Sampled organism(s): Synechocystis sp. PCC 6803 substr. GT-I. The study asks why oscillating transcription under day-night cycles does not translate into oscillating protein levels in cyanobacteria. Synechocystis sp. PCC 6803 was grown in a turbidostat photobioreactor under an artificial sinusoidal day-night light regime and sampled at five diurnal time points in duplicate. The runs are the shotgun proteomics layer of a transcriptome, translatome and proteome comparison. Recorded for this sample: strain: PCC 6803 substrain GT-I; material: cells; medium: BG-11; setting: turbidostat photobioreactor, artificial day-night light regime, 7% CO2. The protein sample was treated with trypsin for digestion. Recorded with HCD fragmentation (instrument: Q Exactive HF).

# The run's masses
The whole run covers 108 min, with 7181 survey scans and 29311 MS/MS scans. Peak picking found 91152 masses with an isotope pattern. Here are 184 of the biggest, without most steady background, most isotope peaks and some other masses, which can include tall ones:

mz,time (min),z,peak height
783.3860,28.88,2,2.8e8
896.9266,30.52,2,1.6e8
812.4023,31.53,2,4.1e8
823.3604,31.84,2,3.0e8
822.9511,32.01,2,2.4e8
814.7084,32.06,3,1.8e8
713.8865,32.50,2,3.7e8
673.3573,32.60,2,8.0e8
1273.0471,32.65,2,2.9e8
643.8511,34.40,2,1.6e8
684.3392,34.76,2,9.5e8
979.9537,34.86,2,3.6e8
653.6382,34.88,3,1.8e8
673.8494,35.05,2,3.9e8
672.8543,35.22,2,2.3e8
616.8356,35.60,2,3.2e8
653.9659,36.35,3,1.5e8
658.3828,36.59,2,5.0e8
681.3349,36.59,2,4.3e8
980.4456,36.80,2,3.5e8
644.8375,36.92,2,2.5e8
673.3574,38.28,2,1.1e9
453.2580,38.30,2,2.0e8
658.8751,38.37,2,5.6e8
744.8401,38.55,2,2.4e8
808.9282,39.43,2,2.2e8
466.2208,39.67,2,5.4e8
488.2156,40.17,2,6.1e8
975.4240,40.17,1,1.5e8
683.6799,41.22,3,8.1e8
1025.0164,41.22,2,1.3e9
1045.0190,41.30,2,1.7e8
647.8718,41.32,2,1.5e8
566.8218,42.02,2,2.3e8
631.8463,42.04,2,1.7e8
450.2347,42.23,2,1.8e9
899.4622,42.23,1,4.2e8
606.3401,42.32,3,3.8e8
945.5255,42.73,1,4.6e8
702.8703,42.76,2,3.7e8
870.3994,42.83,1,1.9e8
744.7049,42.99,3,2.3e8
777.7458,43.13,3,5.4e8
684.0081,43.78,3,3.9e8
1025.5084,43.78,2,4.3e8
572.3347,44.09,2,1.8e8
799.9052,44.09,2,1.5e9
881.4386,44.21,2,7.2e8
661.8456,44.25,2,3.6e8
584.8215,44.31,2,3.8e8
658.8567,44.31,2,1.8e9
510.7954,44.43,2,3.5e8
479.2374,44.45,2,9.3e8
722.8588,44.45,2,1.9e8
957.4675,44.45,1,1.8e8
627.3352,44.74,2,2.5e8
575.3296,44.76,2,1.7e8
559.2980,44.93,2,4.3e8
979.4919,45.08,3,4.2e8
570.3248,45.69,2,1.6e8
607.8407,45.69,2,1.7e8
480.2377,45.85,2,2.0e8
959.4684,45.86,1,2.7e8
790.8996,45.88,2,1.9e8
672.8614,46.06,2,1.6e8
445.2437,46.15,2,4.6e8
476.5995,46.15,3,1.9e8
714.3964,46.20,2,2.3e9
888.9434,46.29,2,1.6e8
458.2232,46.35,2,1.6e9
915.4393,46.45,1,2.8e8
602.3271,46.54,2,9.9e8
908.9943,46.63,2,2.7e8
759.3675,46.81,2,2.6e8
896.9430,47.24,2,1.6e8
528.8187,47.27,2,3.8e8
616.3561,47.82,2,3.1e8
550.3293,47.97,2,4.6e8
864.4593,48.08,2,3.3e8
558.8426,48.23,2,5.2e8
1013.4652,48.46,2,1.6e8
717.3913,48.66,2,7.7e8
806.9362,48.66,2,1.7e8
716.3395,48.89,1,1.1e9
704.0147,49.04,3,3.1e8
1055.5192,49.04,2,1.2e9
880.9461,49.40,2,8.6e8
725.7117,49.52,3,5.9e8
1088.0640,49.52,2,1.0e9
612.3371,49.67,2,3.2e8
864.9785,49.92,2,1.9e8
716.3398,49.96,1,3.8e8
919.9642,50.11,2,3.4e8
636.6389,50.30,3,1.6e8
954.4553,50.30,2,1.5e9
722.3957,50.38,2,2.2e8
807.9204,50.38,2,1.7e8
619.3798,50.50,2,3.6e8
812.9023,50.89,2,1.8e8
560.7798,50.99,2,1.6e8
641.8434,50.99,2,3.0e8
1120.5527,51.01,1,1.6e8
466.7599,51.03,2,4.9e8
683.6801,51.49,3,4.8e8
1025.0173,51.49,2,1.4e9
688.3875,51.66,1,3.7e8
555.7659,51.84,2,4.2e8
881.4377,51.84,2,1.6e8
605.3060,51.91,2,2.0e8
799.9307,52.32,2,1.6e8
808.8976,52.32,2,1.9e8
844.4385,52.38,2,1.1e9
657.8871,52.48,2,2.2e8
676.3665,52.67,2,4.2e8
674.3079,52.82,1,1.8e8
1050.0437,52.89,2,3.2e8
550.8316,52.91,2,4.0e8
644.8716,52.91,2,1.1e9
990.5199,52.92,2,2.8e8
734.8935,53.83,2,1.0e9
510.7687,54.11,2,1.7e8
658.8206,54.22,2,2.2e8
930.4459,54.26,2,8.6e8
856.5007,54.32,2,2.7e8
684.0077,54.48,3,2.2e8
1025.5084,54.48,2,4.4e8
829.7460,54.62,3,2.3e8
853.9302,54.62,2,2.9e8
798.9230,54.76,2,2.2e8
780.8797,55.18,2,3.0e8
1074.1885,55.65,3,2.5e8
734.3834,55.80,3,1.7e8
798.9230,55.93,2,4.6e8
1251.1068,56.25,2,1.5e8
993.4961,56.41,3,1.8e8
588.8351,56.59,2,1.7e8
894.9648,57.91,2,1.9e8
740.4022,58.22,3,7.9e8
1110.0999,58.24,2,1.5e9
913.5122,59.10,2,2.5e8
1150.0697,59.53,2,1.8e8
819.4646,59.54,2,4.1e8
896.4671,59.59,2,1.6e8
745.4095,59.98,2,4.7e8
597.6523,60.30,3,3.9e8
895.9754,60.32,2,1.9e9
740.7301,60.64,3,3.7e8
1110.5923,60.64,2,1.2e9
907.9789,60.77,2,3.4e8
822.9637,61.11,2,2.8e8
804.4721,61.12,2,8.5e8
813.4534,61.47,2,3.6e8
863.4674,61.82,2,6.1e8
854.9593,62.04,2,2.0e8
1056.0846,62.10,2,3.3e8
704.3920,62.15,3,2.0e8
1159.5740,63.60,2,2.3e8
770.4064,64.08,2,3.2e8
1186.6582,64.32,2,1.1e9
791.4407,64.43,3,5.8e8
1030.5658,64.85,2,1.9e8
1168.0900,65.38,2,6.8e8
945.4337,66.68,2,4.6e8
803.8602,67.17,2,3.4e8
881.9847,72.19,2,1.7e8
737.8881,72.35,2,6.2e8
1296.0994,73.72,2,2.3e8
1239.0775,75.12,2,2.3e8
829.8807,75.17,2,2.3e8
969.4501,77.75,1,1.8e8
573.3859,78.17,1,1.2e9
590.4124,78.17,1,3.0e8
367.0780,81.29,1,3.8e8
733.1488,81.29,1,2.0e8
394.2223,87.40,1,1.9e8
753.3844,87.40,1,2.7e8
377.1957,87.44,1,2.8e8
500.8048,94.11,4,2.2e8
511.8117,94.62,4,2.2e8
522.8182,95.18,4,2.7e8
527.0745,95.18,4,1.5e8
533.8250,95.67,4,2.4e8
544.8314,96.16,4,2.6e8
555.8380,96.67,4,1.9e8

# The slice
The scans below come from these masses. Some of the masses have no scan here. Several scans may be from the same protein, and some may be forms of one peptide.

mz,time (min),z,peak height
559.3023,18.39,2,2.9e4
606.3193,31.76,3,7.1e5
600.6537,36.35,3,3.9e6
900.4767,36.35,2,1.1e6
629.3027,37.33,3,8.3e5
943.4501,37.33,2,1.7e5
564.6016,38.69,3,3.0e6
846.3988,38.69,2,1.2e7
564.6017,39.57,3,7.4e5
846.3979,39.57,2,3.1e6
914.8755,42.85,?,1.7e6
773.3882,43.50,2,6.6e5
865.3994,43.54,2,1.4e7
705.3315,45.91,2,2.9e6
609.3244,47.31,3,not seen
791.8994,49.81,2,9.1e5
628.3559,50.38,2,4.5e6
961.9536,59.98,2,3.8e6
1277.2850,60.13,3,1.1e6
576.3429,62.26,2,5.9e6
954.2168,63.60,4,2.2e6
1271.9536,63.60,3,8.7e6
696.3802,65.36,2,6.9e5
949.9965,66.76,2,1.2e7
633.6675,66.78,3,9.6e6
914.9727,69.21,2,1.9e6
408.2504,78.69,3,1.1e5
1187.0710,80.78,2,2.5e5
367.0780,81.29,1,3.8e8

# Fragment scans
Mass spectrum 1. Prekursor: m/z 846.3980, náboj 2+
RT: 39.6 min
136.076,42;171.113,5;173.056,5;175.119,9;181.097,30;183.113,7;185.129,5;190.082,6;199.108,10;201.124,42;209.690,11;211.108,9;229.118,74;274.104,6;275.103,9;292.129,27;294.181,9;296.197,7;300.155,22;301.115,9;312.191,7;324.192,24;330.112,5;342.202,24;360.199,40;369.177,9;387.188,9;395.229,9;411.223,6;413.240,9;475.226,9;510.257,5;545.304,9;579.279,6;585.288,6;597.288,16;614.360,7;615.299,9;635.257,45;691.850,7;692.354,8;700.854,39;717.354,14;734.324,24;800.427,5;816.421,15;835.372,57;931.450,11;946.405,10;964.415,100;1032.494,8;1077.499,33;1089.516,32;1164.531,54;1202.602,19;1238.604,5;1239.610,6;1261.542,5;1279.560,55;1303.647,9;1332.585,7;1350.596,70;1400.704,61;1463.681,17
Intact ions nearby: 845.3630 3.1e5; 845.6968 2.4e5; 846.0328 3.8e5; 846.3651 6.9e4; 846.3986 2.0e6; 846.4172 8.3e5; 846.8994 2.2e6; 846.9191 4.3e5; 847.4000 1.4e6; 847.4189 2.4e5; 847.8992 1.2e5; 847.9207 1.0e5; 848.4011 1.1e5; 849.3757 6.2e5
What it could be:
1) EVIADSIETVC(cam)N(deam)GQR	firm
Source protein: Dihydroxy-acid dehydratase (ilvD, P74689)
Fragment matches: 175.119 (y1) | 360.199 (y3) | 475.226 (y4) | 635.257 (y5) | 734.324 (y6) | 835.372 (y7) | 964.415 (y8) | 1077.499 (y9) | 1164.531 (y10) | 1279.560 (y11) | 1350.596 (y12) | 1463.681 (y13) | 229.118 (b2) | 342.202 (b3) | 413.240 (b4) | 615.299 (b6) | 946.405 (y8-H2O) | 1261.542 (y11-H2O) | 211.108 (b2-H2O) | 324.192 (b3-H2O) | 395.229 (b4-H2O) | 510.257 (b5-H2O) | 597.288 (b6-H2O) | 201.124 (a2) | 173.056 (N(deam)G internal) | 185.129 (IA internal) | 274.104 (ADS internal) | 300.155 (IAD internal) | 301.115 (N(deam)GQ internal) | 387.188 (IADS internal)

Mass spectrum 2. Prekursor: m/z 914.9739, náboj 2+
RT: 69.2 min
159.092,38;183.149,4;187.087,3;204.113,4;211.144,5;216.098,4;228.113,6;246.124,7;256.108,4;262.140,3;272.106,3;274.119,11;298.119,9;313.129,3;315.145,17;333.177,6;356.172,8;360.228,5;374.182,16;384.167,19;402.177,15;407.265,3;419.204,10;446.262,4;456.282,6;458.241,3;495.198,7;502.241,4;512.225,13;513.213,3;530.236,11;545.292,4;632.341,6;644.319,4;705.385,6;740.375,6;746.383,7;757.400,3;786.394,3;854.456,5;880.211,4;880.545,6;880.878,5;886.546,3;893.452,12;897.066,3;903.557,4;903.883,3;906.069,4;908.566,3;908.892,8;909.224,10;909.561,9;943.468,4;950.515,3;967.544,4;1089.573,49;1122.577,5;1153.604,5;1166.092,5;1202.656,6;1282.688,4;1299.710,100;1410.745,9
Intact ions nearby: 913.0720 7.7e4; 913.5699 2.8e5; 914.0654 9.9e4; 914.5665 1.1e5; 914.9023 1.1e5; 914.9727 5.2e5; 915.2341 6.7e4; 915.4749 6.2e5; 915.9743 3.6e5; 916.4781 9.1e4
What it could be:
1) AGSWQPLPVFNWLADK	firm
Source protein: Phosphoribosylformylglycinamidine cyclo-ligase (purM, Q55422)
Fragment matches: 262.140 (y2) | 333.177 (y3) | 446.262 (y4) | 632.341 (y5) | 746.383 (y6) | 893.452 (y7) | 1089.573 (y9) | 545.292 (y9^2) | 1202.656 (y10) | 1299.710 (y11) | 216.098 (b3) | 402.177 (b4) | 530.236 (b5) | 740.375 (b7) | 1282.688 (y11-NH3) | 1410.745 (y12-NH3) | 705.385 (y12-H2O^2) | 384.167 (b4-H2O) | 512.225 (b5-H2O) | 513.213 (b5-NH3) | 374.182 (a4) | 502.241 (a5) | 183.149 (PL-CO internal) | 211.144 (PL internal) | 246.124 (SW-CO internal) | 256.108 (SW-H2O internal) | 274.119 (SW internal) | 315.145 (WQ internal) | 407.265 (PLPV internal) | 458.241 (PVFN internal) | 644.319 (PVFNW internal) | 757.400 (PVFNWL internal) | 159.092 (Imm-W)

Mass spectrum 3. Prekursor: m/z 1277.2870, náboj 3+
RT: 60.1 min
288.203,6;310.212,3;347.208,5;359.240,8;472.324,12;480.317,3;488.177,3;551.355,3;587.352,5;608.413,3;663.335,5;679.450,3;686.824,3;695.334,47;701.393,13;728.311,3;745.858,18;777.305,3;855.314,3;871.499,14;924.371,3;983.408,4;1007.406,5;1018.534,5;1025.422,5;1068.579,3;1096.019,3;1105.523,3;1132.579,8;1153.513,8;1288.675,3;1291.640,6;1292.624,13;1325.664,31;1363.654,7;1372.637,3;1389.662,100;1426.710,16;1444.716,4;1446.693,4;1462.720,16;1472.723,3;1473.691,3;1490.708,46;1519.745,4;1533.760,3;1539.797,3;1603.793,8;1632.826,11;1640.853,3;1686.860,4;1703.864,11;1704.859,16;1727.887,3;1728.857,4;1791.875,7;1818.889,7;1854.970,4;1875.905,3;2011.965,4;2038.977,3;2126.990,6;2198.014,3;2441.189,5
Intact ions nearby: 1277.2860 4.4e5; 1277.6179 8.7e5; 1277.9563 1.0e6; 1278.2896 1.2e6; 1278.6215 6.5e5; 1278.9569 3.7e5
What it could be:
1) AVGFGDDDFTKPIVGIAN(deam)GYSTITPC(cam)NM(ox)GINDLALR	firm
Source protein: Dihydroxy-acid dehydratase (ilvD, P74689)
Fragment matches: 288.203 (y2) | 359.240 (y3) | 472.324 (y4) | 587.352 (y5) | 701.393 (y6) | 871.499 (y8) | 1018.534 (y9) | 1132.579 (y10) | 1389.662 (y12) | 695.334 (y12^2) | 1490.708 (y13) | 745.858 (y13^2) | 1603.793 (y14) | 1791.875 (y16) | 2011.965 (y18) | 2126.990 (y19) | 2198.014 (y20) | 777.305 (b8) | 924.371 (b9) | 1025.422 (b10) | 1153.513 (b11) | 1363.654 (b13) | 1462.720 (b14) | 1519.745 (b15) | 1632.826 (b16) | 1703.864 (b17) | 1818.889 (b18) | 1875.905 (b19) | 2038.977 (b20) | 2441.189 (b24) | 1068.579 (y10-CH4SO) | 1325.664 (y12-CH4SO) | 1372.637 (y12-NH3) | 663.335 (y12-CH4SO^2) | 686.824 (y12-NH3^2) | 1426.710 (y13-CH4SO) | 1473.691 (y13-NH3) | 1539.797 (y14-CH4SO) | 1007.406 (b10-H2O) | 1444.716 (b14-H2O) | 1105.523 (b22-NH3^2) | 310.212 (PIV internal) | 480.317 (PIVGI internal) | 551.355 (PIVGIA internal) | 1704.859 (b17 13C)

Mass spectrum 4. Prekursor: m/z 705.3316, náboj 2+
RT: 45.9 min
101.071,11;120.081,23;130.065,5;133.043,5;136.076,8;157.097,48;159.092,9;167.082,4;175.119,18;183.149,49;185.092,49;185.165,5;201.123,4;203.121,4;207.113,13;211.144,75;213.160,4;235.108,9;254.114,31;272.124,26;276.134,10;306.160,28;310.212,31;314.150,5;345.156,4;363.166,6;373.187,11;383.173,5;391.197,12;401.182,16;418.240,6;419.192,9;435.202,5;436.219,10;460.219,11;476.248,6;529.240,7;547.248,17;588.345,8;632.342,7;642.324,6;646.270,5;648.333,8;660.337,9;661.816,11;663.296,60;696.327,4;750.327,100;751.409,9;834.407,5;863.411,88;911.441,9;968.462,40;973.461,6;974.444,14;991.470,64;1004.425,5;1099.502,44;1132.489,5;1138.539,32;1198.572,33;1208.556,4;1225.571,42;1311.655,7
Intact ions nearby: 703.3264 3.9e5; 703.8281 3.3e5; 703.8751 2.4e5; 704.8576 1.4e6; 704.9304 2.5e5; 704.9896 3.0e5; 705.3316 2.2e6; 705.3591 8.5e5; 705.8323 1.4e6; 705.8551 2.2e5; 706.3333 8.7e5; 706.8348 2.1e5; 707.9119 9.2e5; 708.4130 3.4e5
What it could be:
1) SPSFQLSPMEMR	firm
Source protein: Slr1668 protein (slr1668, P74673)
Fragment matches: 175.119 (y1) | 306.160 (y2) | 435.202 (y3) | 663.296 (y5) | 750.327 (y6) | 863.411 (y7) | 991.470 (y8) | 1138.539 (y9) | 1225.571 (y10) | 661.816 (y11^2) | 185.092 (b2) | 272.124 (b3) | 419.192 (b4) | 547.248 (b5) | 660.337 (b6) | 646.270 (y5-NH3) | 973.461 (y8-H2O) | 974.444 (y8-NH3) | 167.082 (b2-H2O) | 254.114 (b3-H2O) | 401.182 (b4-H2O) | 529.240 (b5-H2O) | 642.324 (b6-H2O) | 157.097 (a2) | 391.197 (a4) | 632.342 (a6) | 696.327 (parent-H2O^2) | 201.123 (LS internal) | 207.113 (SF-CO internal) | 235.108 (SF internal) | 276.134 (FQ internal) | 345.156 (SFQ-H2O internal) | 363.166 (SFQ internal) | 460.219 (PSFQ internal) | 476.248 (SFQL internal) | 101.071 (Imm-Q) | 120.081 (Imm-F)

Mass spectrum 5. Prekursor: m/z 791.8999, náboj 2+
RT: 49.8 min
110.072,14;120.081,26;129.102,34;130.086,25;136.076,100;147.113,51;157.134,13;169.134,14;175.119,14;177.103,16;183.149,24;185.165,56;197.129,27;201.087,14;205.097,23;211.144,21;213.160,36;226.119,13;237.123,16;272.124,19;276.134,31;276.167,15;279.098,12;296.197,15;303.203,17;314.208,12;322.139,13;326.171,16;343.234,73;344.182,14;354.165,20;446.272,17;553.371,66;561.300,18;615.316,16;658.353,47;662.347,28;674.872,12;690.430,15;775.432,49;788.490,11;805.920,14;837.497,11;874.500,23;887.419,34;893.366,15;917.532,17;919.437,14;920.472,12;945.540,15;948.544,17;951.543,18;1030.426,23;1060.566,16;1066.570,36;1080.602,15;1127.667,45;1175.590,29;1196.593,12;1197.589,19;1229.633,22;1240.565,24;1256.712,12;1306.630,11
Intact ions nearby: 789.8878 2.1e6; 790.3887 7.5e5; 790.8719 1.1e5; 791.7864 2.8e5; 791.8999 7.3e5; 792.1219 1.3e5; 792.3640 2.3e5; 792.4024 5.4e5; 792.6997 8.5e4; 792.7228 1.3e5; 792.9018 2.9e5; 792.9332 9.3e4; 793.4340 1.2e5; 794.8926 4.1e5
What it could be:
1) (pyro)-QEIYDNFHPLPVK	firm
Source protein: Putative arsenical pump-driving ATPase (sll0086, Q55794)
Fragment matches: 147.113 (y1) | 343.234 (y3) | 553.371 (y5) | 690.430 (y6) | 837.497 (y7) | 951.543 (y8) | 1066.570 (y9) | 1229.633 (y10) | 615.316 (y10^2) | 354.165 (b3) | 893.366 (b7) | 1030.426 (b8) | 1240.565 (b10) | 129.102 (y1-H2O) | 130.086 (y1-NH3) | 326.171 (a3) | 110.072 (Imm-H) | 120.081 (Imm-F) | 136.076 (Imm-Y)

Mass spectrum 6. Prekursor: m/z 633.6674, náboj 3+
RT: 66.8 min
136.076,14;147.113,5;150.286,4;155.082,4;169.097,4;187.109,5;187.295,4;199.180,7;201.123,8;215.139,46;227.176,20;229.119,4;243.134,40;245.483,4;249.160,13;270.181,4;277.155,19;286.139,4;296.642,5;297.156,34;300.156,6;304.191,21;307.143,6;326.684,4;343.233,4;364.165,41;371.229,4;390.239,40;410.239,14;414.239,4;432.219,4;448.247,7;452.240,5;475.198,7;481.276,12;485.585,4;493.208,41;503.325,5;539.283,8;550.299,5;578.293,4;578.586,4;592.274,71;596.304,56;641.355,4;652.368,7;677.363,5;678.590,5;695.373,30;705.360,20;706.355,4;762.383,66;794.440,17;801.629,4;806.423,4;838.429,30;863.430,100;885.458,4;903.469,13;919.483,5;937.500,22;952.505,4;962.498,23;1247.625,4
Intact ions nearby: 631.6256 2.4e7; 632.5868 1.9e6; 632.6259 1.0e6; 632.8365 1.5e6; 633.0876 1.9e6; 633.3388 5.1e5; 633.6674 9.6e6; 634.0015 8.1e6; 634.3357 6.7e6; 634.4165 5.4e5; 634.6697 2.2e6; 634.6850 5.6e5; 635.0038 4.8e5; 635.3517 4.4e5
What it could be:
1) LEPAQLADVVTGIVEGC(cam)K	firm
Source protein: Phosphoribosylformylglycinamidine cyclo-ligase (purM, Q55422)
Fragment matches: 147.113 (y1) | 307.143 (y2) | 364.165 (y3) | 493.208 (y4) | 592.274 (y5) | 296.642 (y5^2) | 705.360 (y6) | 762.383 (y7) | 863.430 (y8) | 432.219 (y8^2) | 962.498 (y9) | 1247.625 (y12) | 243.134 (b2) | 539.283 (b5) | 652.368 (b6) | 838.429 (b8) | 937.500 (b9) | 475.198 (y4-H2O) | 919.483 (b9-H2O) | 215.139 (a2) | 169.097 (PA internal) | 201.123 (VT internal) | 229.119 (VE internal) | 270.181 (GIV internal) | 286.139 (ADV internal) | 297.156 (PAQ internal) | 300.156 (LAD internal) | 371.229 (VTGI internal) | 410.239 (PAQL internal) | 481.276 (PAQLA internal) | 596.304 (PAQLAD internal)

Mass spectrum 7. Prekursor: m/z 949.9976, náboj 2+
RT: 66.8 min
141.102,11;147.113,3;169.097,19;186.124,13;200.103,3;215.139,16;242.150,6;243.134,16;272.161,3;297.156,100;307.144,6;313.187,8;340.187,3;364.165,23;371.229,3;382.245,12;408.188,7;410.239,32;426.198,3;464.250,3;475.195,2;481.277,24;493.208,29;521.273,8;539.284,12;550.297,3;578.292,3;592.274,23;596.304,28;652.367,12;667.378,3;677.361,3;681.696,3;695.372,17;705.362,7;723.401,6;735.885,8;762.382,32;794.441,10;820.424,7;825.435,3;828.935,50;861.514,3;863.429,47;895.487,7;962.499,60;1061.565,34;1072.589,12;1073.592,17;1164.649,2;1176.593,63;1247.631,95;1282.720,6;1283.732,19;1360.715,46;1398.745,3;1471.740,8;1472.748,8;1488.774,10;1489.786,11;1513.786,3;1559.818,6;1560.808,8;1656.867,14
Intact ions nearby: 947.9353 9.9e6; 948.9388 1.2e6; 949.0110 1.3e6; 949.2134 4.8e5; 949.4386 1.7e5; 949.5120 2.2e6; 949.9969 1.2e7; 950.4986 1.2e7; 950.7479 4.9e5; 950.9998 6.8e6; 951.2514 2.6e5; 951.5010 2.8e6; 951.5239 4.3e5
The same neutral mass as scan 6, at another charge and at about the same time. Shared peaks include scan 6's y3, y4, y5, y6, y7, y8, y9 and y12.
What it could be:
1) LEPAQLADVVTGIVEGC(cam)K	firm
Source protein: Phosphoribosylformylglycinamidine cyclo-ligase (purM, Q55422)
Fragment matches: 147.113 (y1) | 307.144 (y2) | 364.165 (y3) | 493.208 (y4) | 592.274 (y5) | 705.362 (y6) | 762.382 (y7) | 863.429 (y8) | 962.499 (y9) | 1061.565 (y10) | 1176.593 (y11) | 1247.631 (y12) | 1360.715 (y13) | 1488.774 (y14) | 1559.818 (y15) | 1656.867 (y16) | 828.935 (y16^2) | 243.134 (b2) | 340.187 (b3) | 539.284 (b5) | 652.367 (b6) | 723.401 (b7) | 475.195 (y4-H2O) | 1471.740 (y14-NH3) | 735.885 (y14-H2O^2) | 521.273 (b5-H2O) | 820.424 (b8-H2O) | 215.139 (a2) | 141.102 (PA-CO internal) | 169.097 (PA internal) | 200.103 (AQ internal) | 242.150 (QL internal) | 272.161 (TGI internal) | 297.156 (PAQ internal) | 313.187 (AQL internal) | 371.229 (VTGI internal) | 410.239 (PAQL internal) | 426.198 (EPAQ internal) | 481.277 (PAQLA internal) | 596.304 (PAQLAD internal) | 1472.748 (y14-NH3 13C) | 1489.786 (y14 13C) | 1560.808 (y15 13C)

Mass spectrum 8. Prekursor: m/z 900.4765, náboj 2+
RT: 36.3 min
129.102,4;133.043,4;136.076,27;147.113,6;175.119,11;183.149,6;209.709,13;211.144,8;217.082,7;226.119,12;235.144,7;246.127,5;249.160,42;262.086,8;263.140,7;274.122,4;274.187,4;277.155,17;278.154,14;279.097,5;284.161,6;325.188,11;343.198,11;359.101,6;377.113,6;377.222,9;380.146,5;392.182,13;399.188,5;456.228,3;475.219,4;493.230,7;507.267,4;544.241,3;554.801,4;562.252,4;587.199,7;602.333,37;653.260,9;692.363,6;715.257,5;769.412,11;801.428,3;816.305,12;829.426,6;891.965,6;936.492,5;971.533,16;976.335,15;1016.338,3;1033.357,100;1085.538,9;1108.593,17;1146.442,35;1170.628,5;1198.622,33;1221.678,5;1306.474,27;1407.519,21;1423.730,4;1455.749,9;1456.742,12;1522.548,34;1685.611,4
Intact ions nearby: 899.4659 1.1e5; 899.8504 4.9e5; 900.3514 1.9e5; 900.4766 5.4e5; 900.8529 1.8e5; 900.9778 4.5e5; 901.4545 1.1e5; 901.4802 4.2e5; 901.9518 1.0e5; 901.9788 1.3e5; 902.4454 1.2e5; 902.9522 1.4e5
What it could be:
1) YVTTNLHAAGGIPQVMK	firm
Source protein: Dihydroxy-acid dehydratase (ilvD, P74689)
Fragment matches: 147.113 (y1) | 278.154 (y2) | 377.222 (y3) | 602.333 (y5) | 971.533 (y10) | 1108.593 (y11) | 554.801 (y11^2) | 1221.678 (y12) | 769.412 (y15^2) | 263.140 (b2) | 692.363 (b6) | 829.426 (b7) | 1085.538 (b11) | 1198.622 (b12) | 1423.730 (b14) | 129.102 (y1-H2O) | 562.252 (b5-NH3) | 235.144 (a2) | 801.428 (a7) | 1170.628 (a12) | 891.965 (parent-NH3^2) | 325.188 (PQV internal) | 456.228 (PQVM internal) | 136.076 (Imm-Y)

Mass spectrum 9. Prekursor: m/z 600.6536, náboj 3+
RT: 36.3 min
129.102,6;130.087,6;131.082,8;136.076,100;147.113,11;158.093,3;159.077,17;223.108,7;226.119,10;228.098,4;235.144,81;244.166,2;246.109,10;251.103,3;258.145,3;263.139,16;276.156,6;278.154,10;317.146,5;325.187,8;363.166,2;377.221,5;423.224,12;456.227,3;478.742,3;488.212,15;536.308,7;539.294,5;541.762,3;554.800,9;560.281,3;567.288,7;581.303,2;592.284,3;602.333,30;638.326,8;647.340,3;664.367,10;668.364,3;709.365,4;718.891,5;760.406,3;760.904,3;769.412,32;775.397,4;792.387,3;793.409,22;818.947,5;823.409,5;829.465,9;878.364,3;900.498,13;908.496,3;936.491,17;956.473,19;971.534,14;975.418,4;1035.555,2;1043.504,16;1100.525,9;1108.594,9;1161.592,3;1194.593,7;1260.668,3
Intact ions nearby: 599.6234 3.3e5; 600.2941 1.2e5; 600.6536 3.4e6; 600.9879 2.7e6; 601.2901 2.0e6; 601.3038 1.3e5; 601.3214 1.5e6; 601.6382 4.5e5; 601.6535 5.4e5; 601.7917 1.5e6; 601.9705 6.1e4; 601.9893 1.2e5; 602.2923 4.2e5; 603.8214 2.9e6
The same neutral mass as scan 8, in a different charge state and at about the same time. Recurring here: that scan's y1, y2, y3, y5, y10, y11, y11^2 and y15^2.
What it could be:
1) YVTTNLHAAGGIPQVMK	firm
Source protein: Dihydroxy-acid dehydratase (ilvD, P74689)
Fragment matches: 147.113 (y1) | 278.154 (y2) | 377.221 (y3) | 602.333 (y5) | 829.465 (y8) | 900.498 (y9) | 971.534 (y10) | 1108.594 (y11) | 554.800 (y11^2) | 668.364 (y13^2) | 718.891 (y14^2) | 769.412 (y15^2) | 818.947 (y16^2) | 263.139 (b2) | 129.102 (y1-H2O) | 130.087 (y1-NH3) | 760.406 (y15-H2O^2) | 760.904 (y15-NH3^2) | 235.144 (a2) | 226.119 (PQ internal) | 317.146 (TTN internal) | 325.187 (PQV internal) | 456.227 (PQVM internal) | 136.076 (Imm-Y)
Likely interfering peptide: TGSYEQIFEK [z=2] - 159.077 (b2) | 246.109 (b3) | 276.156 (y2) | 423.224 (y3) | 536.308 (y4) | 664.367 (y5) | 793.409 (y6) | 956.473 (y7) | 1043.504 (y8) | 1100.525 (y9)

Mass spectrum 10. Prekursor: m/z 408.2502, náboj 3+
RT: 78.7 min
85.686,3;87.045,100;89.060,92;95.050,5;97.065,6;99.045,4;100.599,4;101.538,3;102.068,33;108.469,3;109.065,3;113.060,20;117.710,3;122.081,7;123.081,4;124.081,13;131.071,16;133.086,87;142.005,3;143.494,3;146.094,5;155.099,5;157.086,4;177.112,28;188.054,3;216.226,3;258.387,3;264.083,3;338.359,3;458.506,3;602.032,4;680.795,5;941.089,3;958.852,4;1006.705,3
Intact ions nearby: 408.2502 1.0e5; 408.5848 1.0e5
What it could be: not identified

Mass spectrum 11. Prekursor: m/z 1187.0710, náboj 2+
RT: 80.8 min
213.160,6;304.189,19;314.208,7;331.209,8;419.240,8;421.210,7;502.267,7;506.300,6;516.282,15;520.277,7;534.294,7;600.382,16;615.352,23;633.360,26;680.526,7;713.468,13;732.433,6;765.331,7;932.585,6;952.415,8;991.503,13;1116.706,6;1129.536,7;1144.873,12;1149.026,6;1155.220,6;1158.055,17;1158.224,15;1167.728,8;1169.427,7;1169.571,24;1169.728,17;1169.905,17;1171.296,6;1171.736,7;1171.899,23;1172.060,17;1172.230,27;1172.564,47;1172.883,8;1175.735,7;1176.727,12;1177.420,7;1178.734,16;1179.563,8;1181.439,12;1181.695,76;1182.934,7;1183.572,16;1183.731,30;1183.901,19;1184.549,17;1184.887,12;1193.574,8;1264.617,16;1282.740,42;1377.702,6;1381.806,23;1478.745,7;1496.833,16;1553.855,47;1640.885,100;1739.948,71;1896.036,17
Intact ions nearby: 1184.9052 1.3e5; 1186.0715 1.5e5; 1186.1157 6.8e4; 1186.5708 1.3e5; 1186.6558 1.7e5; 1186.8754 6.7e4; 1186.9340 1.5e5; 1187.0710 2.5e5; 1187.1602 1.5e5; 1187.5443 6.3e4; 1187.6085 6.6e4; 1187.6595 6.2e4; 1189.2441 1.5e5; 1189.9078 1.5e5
What it could be:
1) DNFGFEALTIAATSTLADDPFR as its M+1 isotope	tentative
Source protein: Slr1087 protein (slr1087, P72923), if the peptide is right
Fragment matches: 419.240 (y3) | 1193.574 (y11) | 1264.617 (y12) | 1377.702 (y13) | 1478.745 (y14) | 1179.563 (b11)

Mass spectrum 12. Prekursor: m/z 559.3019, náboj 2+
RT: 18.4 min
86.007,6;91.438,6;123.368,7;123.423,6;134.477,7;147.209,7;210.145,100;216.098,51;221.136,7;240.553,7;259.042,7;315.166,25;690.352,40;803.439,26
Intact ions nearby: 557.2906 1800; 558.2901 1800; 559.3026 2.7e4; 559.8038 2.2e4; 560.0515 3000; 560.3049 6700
What it could be:
1) SQVITQGTQR	good
Source protein: Dihydroxy-acid dehydratase (ilvD, P74689)
Fragment matches: 690.352 (y6) | 803.439 (y7) | 216.098 (b2) | 315.166 (b3)

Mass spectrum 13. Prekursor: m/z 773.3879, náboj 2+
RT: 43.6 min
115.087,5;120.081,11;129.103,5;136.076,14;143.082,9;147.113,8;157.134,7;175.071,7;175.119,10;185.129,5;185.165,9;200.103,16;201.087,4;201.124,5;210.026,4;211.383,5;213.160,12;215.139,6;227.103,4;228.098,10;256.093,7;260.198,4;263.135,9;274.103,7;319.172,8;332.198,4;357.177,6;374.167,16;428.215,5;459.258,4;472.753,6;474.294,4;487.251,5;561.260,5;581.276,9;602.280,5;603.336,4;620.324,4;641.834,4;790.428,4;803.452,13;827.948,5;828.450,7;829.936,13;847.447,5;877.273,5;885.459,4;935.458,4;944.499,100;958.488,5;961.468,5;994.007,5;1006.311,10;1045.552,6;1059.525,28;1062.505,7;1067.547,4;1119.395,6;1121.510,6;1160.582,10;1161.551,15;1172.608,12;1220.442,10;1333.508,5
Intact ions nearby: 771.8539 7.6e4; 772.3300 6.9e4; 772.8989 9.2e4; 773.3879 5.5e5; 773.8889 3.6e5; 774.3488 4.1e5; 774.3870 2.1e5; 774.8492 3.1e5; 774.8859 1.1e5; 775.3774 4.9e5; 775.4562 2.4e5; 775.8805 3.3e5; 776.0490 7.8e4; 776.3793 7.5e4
What it could be:
1) SSAQLDPGGLMAVGSR	firm
Source protein: Slr1762 protein (slr1762, P73039)
Fragment matches: 175.119 (y1) | 319.172 (y3) | 620.324 (y6) | 790.428 (y8) | 847.447 (y9) | 944.499 (y10) | 472.753 (y10^2) | 1059.525 (y11) | 1172.608 (y12) | 175.071 (b2) | 374.167 (b4) | 487.251 (b5) | 602.280 (b6) | 641.834 (y13-H2O^2) | 228.098 (b3-H2O) | 459.258 (a5) | 357.177 (QLD internal) | 428.215 (AQLD internal)

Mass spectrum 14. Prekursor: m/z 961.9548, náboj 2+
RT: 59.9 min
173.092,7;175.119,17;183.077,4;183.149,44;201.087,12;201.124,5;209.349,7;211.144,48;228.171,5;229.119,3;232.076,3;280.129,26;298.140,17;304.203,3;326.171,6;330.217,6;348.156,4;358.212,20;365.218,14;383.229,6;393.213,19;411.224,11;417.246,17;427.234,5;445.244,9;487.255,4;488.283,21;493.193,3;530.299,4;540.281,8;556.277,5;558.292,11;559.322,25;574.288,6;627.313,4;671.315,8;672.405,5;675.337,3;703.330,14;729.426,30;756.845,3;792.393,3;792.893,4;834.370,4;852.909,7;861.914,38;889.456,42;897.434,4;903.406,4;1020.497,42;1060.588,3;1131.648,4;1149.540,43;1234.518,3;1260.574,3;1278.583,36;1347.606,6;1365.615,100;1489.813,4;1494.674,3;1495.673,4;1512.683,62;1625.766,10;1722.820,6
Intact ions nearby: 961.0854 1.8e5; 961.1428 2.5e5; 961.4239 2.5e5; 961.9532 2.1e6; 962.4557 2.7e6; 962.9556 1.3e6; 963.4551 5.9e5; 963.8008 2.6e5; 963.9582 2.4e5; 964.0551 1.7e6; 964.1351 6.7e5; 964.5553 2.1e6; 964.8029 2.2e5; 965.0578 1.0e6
What it could be:
1) EAPLFSEEMC(cam)GLAALER	firm
Source protein: Putative arsenical pump-driving ATPase (sll0086, Q55794)
Fragment matches: 175.119 (y1) | 417.246 (y3) | 488.283 (y4) | 559.322 (y5) | 672.405 (y6) | 729.426 (y7) | 889.456 (y8) | 1020.497 (y9) | 1149.540 (y10) | 1278.583 (y11) | 1365.615 (y12) | 1512.683 (y13) | 756.845 (y13^2) | 1625.766 (y14) | 1722.820 (y15) | 861.914 (y15^2) | 897.434 (y16^2) | 201.087 (b2) | 298.140 (b3) | 411.224 (b4) | 558.292 (b5) | 903.406 (b8) | 1260.574 (y11-H2O) | 1347.606 (y12-H2O) | 1494.674 (y13-H2O) | 852.909 (y15-H2O^2) | 183.077 (b2-H2O) | 280.129 (b3-H2O) | 393.213 (b4-H2O) | 540.281 (b5-H2O) | 627.313 (b6-H2O) | 173.092 (a2) | 383.229 (a4) | 530.299 (a5) | 183.149 (PL-CO internal) | 211.144 (PL internal) | 358.212 (PLF internal) | 445.244 (PLFS internal) | 493.193 (FSEE internal) | 574.288 (PLFSE internal) | 703.330 (PLFSEE internal) | 1495.673 (y13-H2O 13C)

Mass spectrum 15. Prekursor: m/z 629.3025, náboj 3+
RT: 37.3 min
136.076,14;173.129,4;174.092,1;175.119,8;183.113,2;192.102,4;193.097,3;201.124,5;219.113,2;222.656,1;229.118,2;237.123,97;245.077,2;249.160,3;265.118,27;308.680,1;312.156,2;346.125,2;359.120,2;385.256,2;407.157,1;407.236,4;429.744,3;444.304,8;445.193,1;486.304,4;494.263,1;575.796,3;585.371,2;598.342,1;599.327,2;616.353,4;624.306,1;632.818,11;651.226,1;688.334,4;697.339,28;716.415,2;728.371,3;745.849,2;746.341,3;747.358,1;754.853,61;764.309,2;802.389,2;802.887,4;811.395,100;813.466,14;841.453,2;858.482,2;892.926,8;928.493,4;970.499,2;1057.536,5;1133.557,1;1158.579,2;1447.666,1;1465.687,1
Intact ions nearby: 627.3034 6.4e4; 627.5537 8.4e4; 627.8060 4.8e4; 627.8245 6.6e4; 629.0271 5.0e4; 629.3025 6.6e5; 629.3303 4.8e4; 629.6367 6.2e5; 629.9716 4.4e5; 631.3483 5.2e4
What it could be:
1) TYIDENYEIEGDLRR	firm
Source protein: Small ribosomal subunit protein uS13 (rpsM, P73299)
Fragment matches: 175.119 (y1) | 444.304 (y3) | 222.656 (y3^2) | 616.353 (y5) | 308.680 (y5^2) | 858.482 (y7) | 429.744 (y7^2) | 494.263 (y8^2) | 575.796 (y9^2) | 632.818 (y10^2) | 697.339 (y11^2) | 754.853 (y12^2) | 811.395 (y13^2) | 892.926 (y14^2) | 265.118 (b2) | 598.342 (y5-H2O) | 599.327 (y5-NH3) | 728.371 (y6-NH3) | 841.453 (y7-NH3) | 970.499 (y8-NH3) | 1133.557 (y9-NH3) | 624.306 (y10-NH3^2) | 688.334 (y11-H2O^2) | 745.849 (y12-H2O^2) | 746.341 (y12-NH3^2) | 802.389 (y13-H2O^2) | 802.887 (y13-NH3^2) | 237.123 (a2) | 229.118 (ID internal) | 245.077 (DE internal) | 359.120 (DEN internal) | 407.157 (ENY internal) | 136.076 (Imm-Y)
Likely interfering peptide: VTEDPMVTPLR [z=2] - 201.124 (b2) | 385.256 (y3) | 445.193 (b4) | 486.304 (y4) | 585.371 (y5) | 716.415 (y6) | 813.466 (y7) | 928.493 (y8) | 1057.536 (y9) | 1158.579 (y10)

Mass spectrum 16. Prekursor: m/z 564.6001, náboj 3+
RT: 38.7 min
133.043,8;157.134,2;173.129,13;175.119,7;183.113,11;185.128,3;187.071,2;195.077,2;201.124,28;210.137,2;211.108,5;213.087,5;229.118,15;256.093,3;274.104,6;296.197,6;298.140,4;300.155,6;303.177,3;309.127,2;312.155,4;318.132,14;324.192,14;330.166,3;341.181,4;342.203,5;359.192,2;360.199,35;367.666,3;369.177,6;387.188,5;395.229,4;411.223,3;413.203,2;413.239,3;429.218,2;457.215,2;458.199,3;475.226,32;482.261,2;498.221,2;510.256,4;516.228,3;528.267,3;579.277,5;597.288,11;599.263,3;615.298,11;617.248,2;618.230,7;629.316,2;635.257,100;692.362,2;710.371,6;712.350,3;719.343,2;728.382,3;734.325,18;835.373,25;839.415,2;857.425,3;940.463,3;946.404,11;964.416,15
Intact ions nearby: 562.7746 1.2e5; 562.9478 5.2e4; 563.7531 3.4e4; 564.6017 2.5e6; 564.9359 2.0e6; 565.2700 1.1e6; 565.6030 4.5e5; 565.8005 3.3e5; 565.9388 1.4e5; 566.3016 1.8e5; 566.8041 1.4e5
The same neutral mass as scan 1, in a different charge state. Shared peaks include scan 1's b6, y1, y3, y4, y5, y6, y7 and y8.
What it could be:
1) EVIADSIETVC(cam)N(deam)GQR	firm
Source protein: Dihydroxy-acid dehydratase (ilvD, P74689)
Fragment matches: 175.119 (y1) | 303.177 (y2) | 360.199 (y3) | 475.226 (y4) | 635.257 (y5) | 318.132 (y5^2) | 734.325 (y6) | 367.666 (y6^2) | 835.373 (y7) | 964.416 (y8) | 229.118 (b2) | 342.203 (b3) | 413.239 (b4) | 528.267 (b5) | 615.298 (b6) | 728.382 (b7) | 857.425 (b8) | 457.215 (y4-H2O) | 458.199 (y4-NH3) | 618.230 (y5-NH3) | 946.404 (y8-H2O) | 211.108 (b2-H2O) | 324.192 (b3-H2O) | 395.229 (b4-H2O) | 510.256 (b5-H2O) | 597.288 (b6-H2O) | 710.371 (b7-H2O) | 839.415 (b8-H2O) | 940.463 (b9-H2O) | 201.124 (a2) | 157.134 (IA-CO internal) | 185.128 (IA internal) | 187.071 (AD internal) | 256.093 (ADS-H2O internal) | 274.104 (ADS internal) | 300.155 (IAD internal) | 312.155 (SIE-H2O internal) | 330.166 (SIE internal) | 387.188 (IADS internal) | 133.043 (Imm-C(cam))

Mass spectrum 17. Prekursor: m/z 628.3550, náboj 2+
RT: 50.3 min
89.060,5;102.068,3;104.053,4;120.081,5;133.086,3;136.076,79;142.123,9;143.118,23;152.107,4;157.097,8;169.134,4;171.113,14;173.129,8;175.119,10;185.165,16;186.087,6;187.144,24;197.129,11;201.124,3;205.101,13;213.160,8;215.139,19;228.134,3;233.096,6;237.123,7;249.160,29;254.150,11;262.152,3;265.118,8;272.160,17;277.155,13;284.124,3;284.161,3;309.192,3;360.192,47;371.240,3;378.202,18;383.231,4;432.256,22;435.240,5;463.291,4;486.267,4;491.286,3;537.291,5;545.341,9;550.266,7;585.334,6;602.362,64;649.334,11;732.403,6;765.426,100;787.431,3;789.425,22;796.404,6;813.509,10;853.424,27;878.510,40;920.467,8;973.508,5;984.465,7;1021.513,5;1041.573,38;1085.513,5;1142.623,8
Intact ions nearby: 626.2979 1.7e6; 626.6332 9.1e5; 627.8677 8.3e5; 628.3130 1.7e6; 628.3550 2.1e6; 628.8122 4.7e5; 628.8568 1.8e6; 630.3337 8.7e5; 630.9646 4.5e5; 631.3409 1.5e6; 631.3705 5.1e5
What it could be:
1) LTYLYGIGLSR	firm
Source protein: Small ribosomal subunit protein uS13 (rpsM, P73299)
Fragment matches: 175.119 (y1) | 262.152 (y2) | 432.256 (y4) | 545.341 (y5) | 602.362 (y6) | 765.426 (y7) | 878.510 (y8) | 1041.573 (y9) | 1142.623 (y10) | 215.139 (b2) | 378.202 (b3) | 491.286 (b4) | 585.334 (y6-NH3) | 197.129 (b2-H2O) | 360.192 (b3-H2O) | 187.144 (a2) | 463.291 (a4) | 143.118 (GI-CO internal) | 171.113 (GI internal) | 173.129 (LS-CO internal) | 201.124 (LS internal) | 228.134 (GIG internal) | 237.123 (TY-CO internal) | 249.160 (YL-CO internal) | 265.118 (TY internal) | 277.155 (YL internal) | 136.076 (Imm-Y)

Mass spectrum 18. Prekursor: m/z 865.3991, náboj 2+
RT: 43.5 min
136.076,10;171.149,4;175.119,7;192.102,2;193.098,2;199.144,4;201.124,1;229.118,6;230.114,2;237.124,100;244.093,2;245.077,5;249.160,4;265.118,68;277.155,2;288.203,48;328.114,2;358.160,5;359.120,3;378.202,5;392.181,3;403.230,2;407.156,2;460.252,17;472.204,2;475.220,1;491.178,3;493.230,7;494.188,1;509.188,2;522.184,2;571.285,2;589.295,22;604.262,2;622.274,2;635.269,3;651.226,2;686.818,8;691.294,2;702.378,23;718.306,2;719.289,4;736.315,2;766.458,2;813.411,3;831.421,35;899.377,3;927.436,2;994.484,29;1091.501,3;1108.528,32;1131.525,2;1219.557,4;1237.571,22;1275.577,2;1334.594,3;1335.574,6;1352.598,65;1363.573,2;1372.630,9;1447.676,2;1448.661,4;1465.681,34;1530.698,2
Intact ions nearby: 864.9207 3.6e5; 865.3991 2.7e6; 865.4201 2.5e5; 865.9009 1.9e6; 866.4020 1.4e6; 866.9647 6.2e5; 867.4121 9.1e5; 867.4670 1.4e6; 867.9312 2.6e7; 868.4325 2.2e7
Compared with scan 15, the neutral mass is about 156.10 Da lighter. Recurring here: that scan's b2 and y1. Moved by the same mass: that scan's y3 to 288.203 (y2 here), y5 to 460.252 (y4 here), y7 to 702.378 (y6 here).
What it could be:
1) TYIDENYEIEGDLR	firm
Source protein: Small ribosomal subunit protein uS13 (rpsM, P73299)
Fragment matches: 175.119 (y1) | 288.203 (y2) | 403.230 (y3) | 460.252 (y4) | 589.295 (y5) | 702.378 (y6) | 831.421 (y7) | 994.484 (y8) | 1108.528 (y9) | 1237.571 (y10) | 1352.598 (y11) | 1465.681 (y12) | 265.118 (b2) | 378.202 (b3) | 493.230 (b4) | 622.274 (b5) | 736.315 (b6) | 899.377 (b7) | 571.285 (y5-H2O) | 813.411 (y7-H2O) | 1091.501 (y9-NH3) | 1219.557 (y10-H2O) | 1334.594 (y11-H2O) | 1335.574 (y11-NH3) | 1447.676 (y12-H2O) | 1448.661 (y12-NH3) | 475.220 (b4-H2O) | 604.262 (b5-H2O) | 718.306 (b6-H2O) | 719.289 (b6-NH3) | 237.124 (a2) | 201.124 (ID-CO internal) | 229.118 (ID internal) | 244.093 (EN internal) | 245.077 (DE internal) | 249.160 (YI-CO internal) | 277.155 (YI internal) | 358.160 (IDE internal) | 359.120 (DEN internal) | 392.181 (YID internal) | 407.156 (ENY internal) | 472.204 (IDEN internal) | 522.184 (DENY internal) | 136.076 (Imm-Y)

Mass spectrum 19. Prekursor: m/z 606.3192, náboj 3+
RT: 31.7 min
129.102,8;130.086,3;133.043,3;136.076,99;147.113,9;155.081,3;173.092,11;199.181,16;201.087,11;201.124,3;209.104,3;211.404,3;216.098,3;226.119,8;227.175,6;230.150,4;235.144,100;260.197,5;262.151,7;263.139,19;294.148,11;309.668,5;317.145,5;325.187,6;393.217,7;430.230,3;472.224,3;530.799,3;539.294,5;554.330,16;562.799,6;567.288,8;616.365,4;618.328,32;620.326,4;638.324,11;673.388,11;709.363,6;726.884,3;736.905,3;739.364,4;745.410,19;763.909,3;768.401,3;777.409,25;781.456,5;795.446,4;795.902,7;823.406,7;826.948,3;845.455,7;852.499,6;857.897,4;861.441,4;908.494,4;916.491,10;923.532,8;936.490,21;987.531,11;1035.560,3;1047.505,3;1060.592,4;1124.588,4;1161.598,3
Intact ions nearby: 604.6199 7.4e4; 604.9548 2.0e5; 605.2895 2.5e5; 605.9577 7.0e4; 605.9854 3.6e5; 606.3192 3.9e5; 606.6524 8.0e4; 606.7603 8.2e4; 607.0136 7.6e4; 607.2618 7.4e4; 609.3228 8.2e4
What it could be:
1) YVTTNLHAAGGIPQVM(ox)K as its M+1 isotope	firm
Source protein: Dihydroxy-acid dehydratase (ilvD, P74689)
Fragment matches: 147.113 (y1) | 294.148 (y2) | 393.217 (y3) | 618.328 (y5) | 309.668 (y5^2) | 845.455 (y8) | 916.491 (y9) | 987.531 (y10) | 1124.588 (y11) | 562.799 (y11^2) | 726.884 (y14^2) | 777.409 (y15^2) | 826.948 (y16^2) | 263.139 (b2) | 129.102 (y1-H2O) | 130.086 (y1-NH3) | 230.150 (y2-CH4SO) | 554.330 (y5-CH4SO) | 781.456 (y8-CH4SO) | 852.499 (y9-CH4SO) | 923.532 (y10-CH4SO) | 1060.592 (y11-CH4SO) | 530.799 (y11-CH4SO^2) | 745.410 (y15-CH4SO^2) | 768.401 (y15-H2O^2) | 235.144 (a2) | 201.124 (VT internal) | 209.104 (HA internal) | 216.098 (TN internal) | 226.119 (PQ internal) | 317.145 (TTN internal) | 325.187 (PQV internal) | 430.230 (TTNL internal) | 472.224 (PQVM(ox) internal) | 136.076 (Imm-Y)

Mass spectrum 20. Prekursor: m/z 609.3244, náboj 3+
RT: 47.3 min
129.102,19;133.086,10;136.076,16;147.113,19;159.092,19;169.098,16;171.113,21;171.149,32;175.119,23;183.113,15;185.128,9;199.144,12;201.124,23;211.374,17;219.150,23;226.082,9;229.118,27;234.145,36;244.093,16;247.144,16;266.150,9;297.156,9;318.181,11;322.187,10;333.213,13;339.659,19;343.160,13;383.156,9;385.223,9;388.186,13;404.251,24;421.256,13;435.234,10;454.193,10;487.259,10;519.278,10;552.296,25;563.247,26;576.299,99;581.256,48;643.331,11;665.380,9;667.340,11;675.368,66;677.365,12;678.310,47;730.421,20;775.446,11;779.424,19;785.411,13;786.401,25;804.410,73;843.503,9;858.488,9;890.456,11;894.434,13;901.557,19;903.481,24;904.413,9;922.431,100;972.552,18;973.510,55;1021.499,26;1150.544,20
What it could be:
1) VVWVGNPTPAQELPYR	good
Source protein: Slr1668 protein (slr1668, P74673)
Fragment matches: 175.119 (y1) | 435.234 (y3) | 677.365 (y5) | 973.510 (y8) | 487.259 (y8^2) | 643.331 (y11^2) | 576.299 (y15^3) | 199.144 (b2) | 385.223 (b3) | 266.150 (y4-NH3^2) | 171.149 (a2) | 136.076 (Imm-Y) | 159.092 (Imm-W)

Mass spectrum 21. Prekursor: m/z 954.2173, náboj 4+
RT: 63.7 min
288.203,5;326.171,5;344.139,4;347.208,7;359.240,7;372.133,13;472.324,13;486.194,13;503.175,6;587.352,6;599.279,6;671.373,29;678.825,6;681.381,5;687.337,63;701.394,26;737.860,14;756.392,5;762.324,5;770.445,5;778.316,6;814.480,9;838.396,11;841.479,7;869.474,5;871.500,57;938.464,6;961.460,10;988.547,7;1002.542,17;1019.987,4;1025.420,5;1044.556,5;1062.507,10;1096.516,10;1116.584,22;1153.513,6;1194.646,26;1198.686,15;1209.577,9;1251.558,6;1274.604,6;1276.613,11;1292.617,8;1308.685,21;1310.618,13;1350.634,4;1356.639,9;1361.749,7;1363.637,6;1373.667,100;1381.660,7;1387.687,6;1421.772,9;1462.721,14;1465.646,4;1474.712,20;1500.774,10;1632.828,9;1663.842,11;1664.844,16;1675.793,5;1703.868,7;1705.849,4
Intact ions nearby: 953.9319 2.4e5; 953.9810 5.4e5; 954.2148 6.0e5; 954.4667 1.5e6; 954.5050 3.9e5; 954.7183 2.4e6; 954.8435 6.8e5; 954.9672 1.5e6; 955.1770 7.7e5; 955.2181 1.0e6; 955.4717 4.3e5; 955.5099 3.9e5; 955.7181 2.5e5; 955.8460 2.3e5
Against scan 3, this peptide measures about 16.00 Da lighter. Shared peaks include scan 3's b16, b17, y2, y3, y4, y5, y6 and y8. Shifted by that mass, divided by the ion's charge: that scan's y9 to 1002.542, y10 to 1116.584, y12 to 1373.667, y12^2 to 687.337, y13 to 1474.712.
What it could be:
1) AVGFGDDDFTKPIVGIAN(deam)GYSTITPC(cam)NMGINDLALR	good
Source protein: Dihydroxy-acid dehydratase (ilvD, P74689)
Fragment matches: 288.203 (y2) | 359.240 (y3) | 472.324 (y4) | 587.352 (y5) | 701.394 (y6) | 814.480 (y7) | 871.500 (y8) | 1002.542 (y9) | 1116.584 (y10) | 1276.613 (y11) | 1373.667 (y12) | 687.337 (y12^2) | 1474.712 (y13) | 737.860 (y13^2) | 1025.420 (b10) | 1153.513 (b11) | 1462.721 (b14) | 1632.828 (b16) | 1703.868 (b17) | 938.464 (b19^2) | 1019.987 (b20^2) | 1356.639 (y12-NH3) | 678.825 (y12-NH3^2) | 961.460 (y17-NH3^2) | 372.133 (PC(cam)N internal) | 503.175 (PC(cam)NM internal)

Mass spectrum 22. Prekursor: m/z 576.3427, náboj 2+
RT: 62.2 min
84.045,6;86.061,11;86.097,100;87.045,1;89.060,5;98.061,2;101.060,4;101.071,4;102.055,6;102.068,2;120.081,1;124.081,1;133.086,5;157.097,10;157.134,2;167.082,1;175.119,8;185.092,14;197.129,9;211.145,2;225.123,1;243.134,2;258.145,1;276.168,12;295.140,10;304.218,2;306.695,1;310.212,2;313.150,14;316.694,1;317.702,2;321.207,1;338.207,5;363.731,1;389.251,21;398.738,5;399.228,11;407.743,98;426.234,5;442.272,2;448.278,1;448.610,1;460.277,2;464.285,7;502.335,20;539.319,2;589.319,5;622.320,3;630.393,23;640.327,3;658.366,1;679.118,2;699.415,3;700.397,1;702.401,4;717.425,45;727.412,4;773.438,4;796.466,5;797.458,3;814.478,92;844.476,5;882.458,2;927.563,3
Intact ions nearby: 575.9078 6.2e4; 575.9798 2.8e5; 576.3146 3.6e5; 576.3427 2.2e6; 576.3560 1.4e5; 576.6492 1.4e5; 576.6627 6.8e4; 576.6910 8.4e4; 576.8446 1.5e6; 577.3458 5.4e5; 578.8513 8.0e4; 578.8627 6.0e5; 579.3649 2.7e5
What it could be:
1) (pyro)-QILPSQILTR	firm
Source protein: Dihydroxy-acid dehydratase (ilvD, P74689)
Fragment matches: 175.119 (y1) | 276.168 (y2) | 389.251 (y3) | 502.335 (y4) | 630.393 (y5) | 717.425 (y6) | 814.478 (y7) | 407.743 (y7^2) | 927.563 (y8) | 464.285 (y8^2) | 225.123 (b2) | 338.207 (b3) | 306.695 (y5-H2O^2) | 699.415 (y6-H2O) | 700.397 (y6-NH3) | 796.466 (y7-H2O) | 797.458 (y7-NH3) | 398.738 (y7-H2O^2) | 399.228 (y7-NH3^2) | 84.045 (a1) | 197.129 (a2) | 310.212 (a3) | 157.097 (PS-CO internal) | 167.082 (PS-H2O internal) | 185.092 (PS internal) | 295.140 (PSQ-H2O internal) | 313.150 (PSQ internal) | 426.234 (LPSQ internal) | 539.319 (PSQIL internal) | 86.097 (Imm-L/I) | 101.071 (Imm-Q)
Likely interfering peptide: IPSTPGSLEAALEALEK [z=3] - 211.145 (b2) | 460.277 (y4) | 589.319 (y5) | 640.327 (b7) | 702.401 (y6) | 773.438 (y7) | 844.476 (y8) | 882.458 (b9)

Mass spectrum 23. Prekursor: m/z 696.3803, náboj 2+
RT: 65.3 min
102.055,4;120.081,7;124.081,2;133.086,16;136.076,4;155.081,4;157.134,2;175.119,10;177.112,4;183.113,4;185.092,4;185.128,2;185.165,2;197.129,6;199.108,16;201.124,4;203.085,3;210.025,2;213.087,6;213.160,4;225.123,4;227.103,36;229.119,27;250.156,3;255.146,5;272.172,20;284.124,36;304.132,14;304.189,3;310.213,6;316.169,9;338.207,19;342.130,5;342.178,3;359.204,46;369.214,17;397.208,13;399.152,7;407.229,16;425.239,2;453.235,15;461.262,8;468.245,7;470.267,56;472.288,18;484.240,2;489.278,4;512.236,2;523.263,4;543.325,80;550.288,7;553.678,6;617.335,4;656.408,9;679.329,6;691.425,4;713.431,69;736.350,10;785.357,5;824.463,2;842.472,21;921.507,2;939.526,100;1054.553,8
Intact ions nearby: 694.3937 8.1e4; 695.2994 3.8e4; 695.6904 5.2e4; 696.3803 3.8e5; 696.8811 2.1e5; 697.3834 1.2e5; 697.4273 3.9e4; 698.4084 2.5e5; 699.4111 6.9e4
What it could be:
1) (pyro)-QLLDPEGIALSPR	firm
Source protein: Slr1087 protein (slr1087, P72923)
Fragment matches: 175.119 (y1) | 272.172 (y2) | 359.204 (y3) | 472.288 (y4) | 543.325 (y5) | 656.408 (y6) | 713.431 (y7) | 842.472 (y8) | 939.526 (y9) | 470.267 (y9^2) | 1054.553 (y10) | 225.123 (b2) | 338.207 (b3) | 453.235 (b4) | 550.288 (b5) | 679.329 (b6) | 736.350 (b7) | 255.146 (y2-NH3) | 342.178 (y3-NH3) | 824.463 (y8-H2O) | 921.507 (y9-H2O) | 461.262 (y9-H2O^2) | 197.129 (a2) | 310.213 (a3) | 425.239 (a4) | 157.134 (IA-CO internal) | 183.113 (LS-H2O internal) | 185.092 (SP internal) | 185.128 (IA internal) | 199.108 (PE-CO internal) | 201.124 (LS internal) | 213.087 (DP internal) | 227.103 (PE internal) | 229.119 (LD internal) | 284.124 (PEG internal) | 342.130 (DPE internal) | 369.214 (ALSP internal) | 397.208 (PEGI internal) | 399.152 (DPEG internal) | 468.245 (PEGIA internal) | 102.055 (Imm-E)

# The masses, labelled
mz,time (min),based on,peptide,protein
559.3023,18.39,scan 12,SQVITQGTQR,ilvD
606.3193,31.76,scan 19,YVTTNLHAAGGIPQVM(ox)K as its M+1 isotope,ilvD
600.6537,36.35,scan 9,YVTTNLHAAGGIPQVMK,ilvD
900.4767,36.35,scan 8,YVTTNLHAAGGIPQVMK,ilvD
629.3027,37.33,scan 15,TYIDENYEIEGDLRR,rpsM
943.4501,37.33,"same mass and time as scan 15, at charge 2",TYIDENYEIEGDLRR,rpsM
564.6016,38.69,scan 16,EVIADSIETVC(cam)N(deam)GQR,ilvD
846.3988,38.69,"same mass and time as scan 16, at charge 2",EVIADSIETVC(cam)N(deam)GQR,ilvD
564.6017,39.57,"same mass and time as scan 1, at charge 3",EVIADSIETVC(cam)N(deam)GQR,ilvD
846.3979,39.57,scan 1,EVIADSIETVC(cam)N(deam)GQR,ilvD
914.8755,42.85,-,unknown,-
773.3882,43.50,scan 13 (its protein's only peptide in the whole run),SSAQLDPGGLMAVGSR,Slr1762 protein (P73039) (rests on one peptide)
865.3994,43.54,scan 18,TYIDENYEIEGDLR,rpsM
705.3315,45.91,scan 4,SPSFQLSPMEMR,Slr1668 protein (P74673)
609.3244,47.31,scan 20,VVWVGNPTPAQELPYR,Slr1668 protein (P74673)
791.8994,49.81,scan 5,(pyro)-QEIYDNFHPLPVK,sll0086
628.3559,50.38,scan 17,LTYLYGIGLSR,rpsM
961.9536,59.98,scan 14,EAPLFSEEMC(cam)GLAALER,sll0086
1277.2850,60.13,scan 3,AVGFGDDDFTKPIVGIAN(deam)GYSTITPC(cam)NM(ox)GINDLALR,ilvD
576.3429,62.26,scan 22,(pyro)-QILPSQILTR,ilvD
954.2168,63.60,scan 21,AVGFGDDDFTKPIVGIAN(deam)GYSTITPC(cam)NMGINDLALR,ilvD
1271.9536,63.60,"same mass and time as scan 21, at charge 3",AVGFGDDDFTKPIVGIAN(deam)GYSTITPC(cam)NMGINDLALR,ilvD
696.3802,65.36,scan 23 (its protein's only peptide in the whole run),(pyro)-QLLDPEGIALSPR,Slr1087 protein (P72923) (rests on one peptide)
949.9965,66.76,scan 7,LEPAQLADVVTGIVEGC(cam)K,purM
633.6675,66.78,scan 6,LEPAQLADVVTGIVEGC(cam)K,purM
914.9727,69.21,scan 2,AGSWQPLPVFNWLADK,purM
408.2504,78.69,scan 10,unknown,-
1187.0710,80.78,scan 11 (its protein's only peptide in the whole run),DNFGFEALTIAATSTLADDPFR as its M+1 isotope (uncertain),"Slr1087 protein (P72923), if the peptide is right (rests on one peptide)"
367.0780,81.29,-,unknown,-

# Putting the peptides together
- Scans 1, 3, 8, 9, 12, 16, 19, 21 and 22: 5 peptides of Dihydroxy-acid dehydratase (ilvD, P74689). These scans cover residues 7-16, 25-60, 99-113, 246-255 and 313-329 of its 561 residues.
- Scans 2, 6 and 7: 2 peptides of Phosphoribosylformylglycinamidine cyclo-ligase (purM, Q55422). These scans cover residues 108-125 and 268-283 of its 341 residues.
- Scans 4 and 20: 2 peptides of Slr1668 protein (slr1668, P74673). These scans cover residues 51-62 and 129-144 of its 280 residues.
- Scans 5 and 14: 2 peptides of Putative arsenical pump-driving ATPase (sll0086, Q55794). These scans cover residues 271-300 of its 396 residues.
- Scans 15, 17 and 18: 3 peptides of Small ribosomal subunit protein uS13 (rpsM, P73299). These scans cover residues 19-29 and 58-72 of its 127 residues.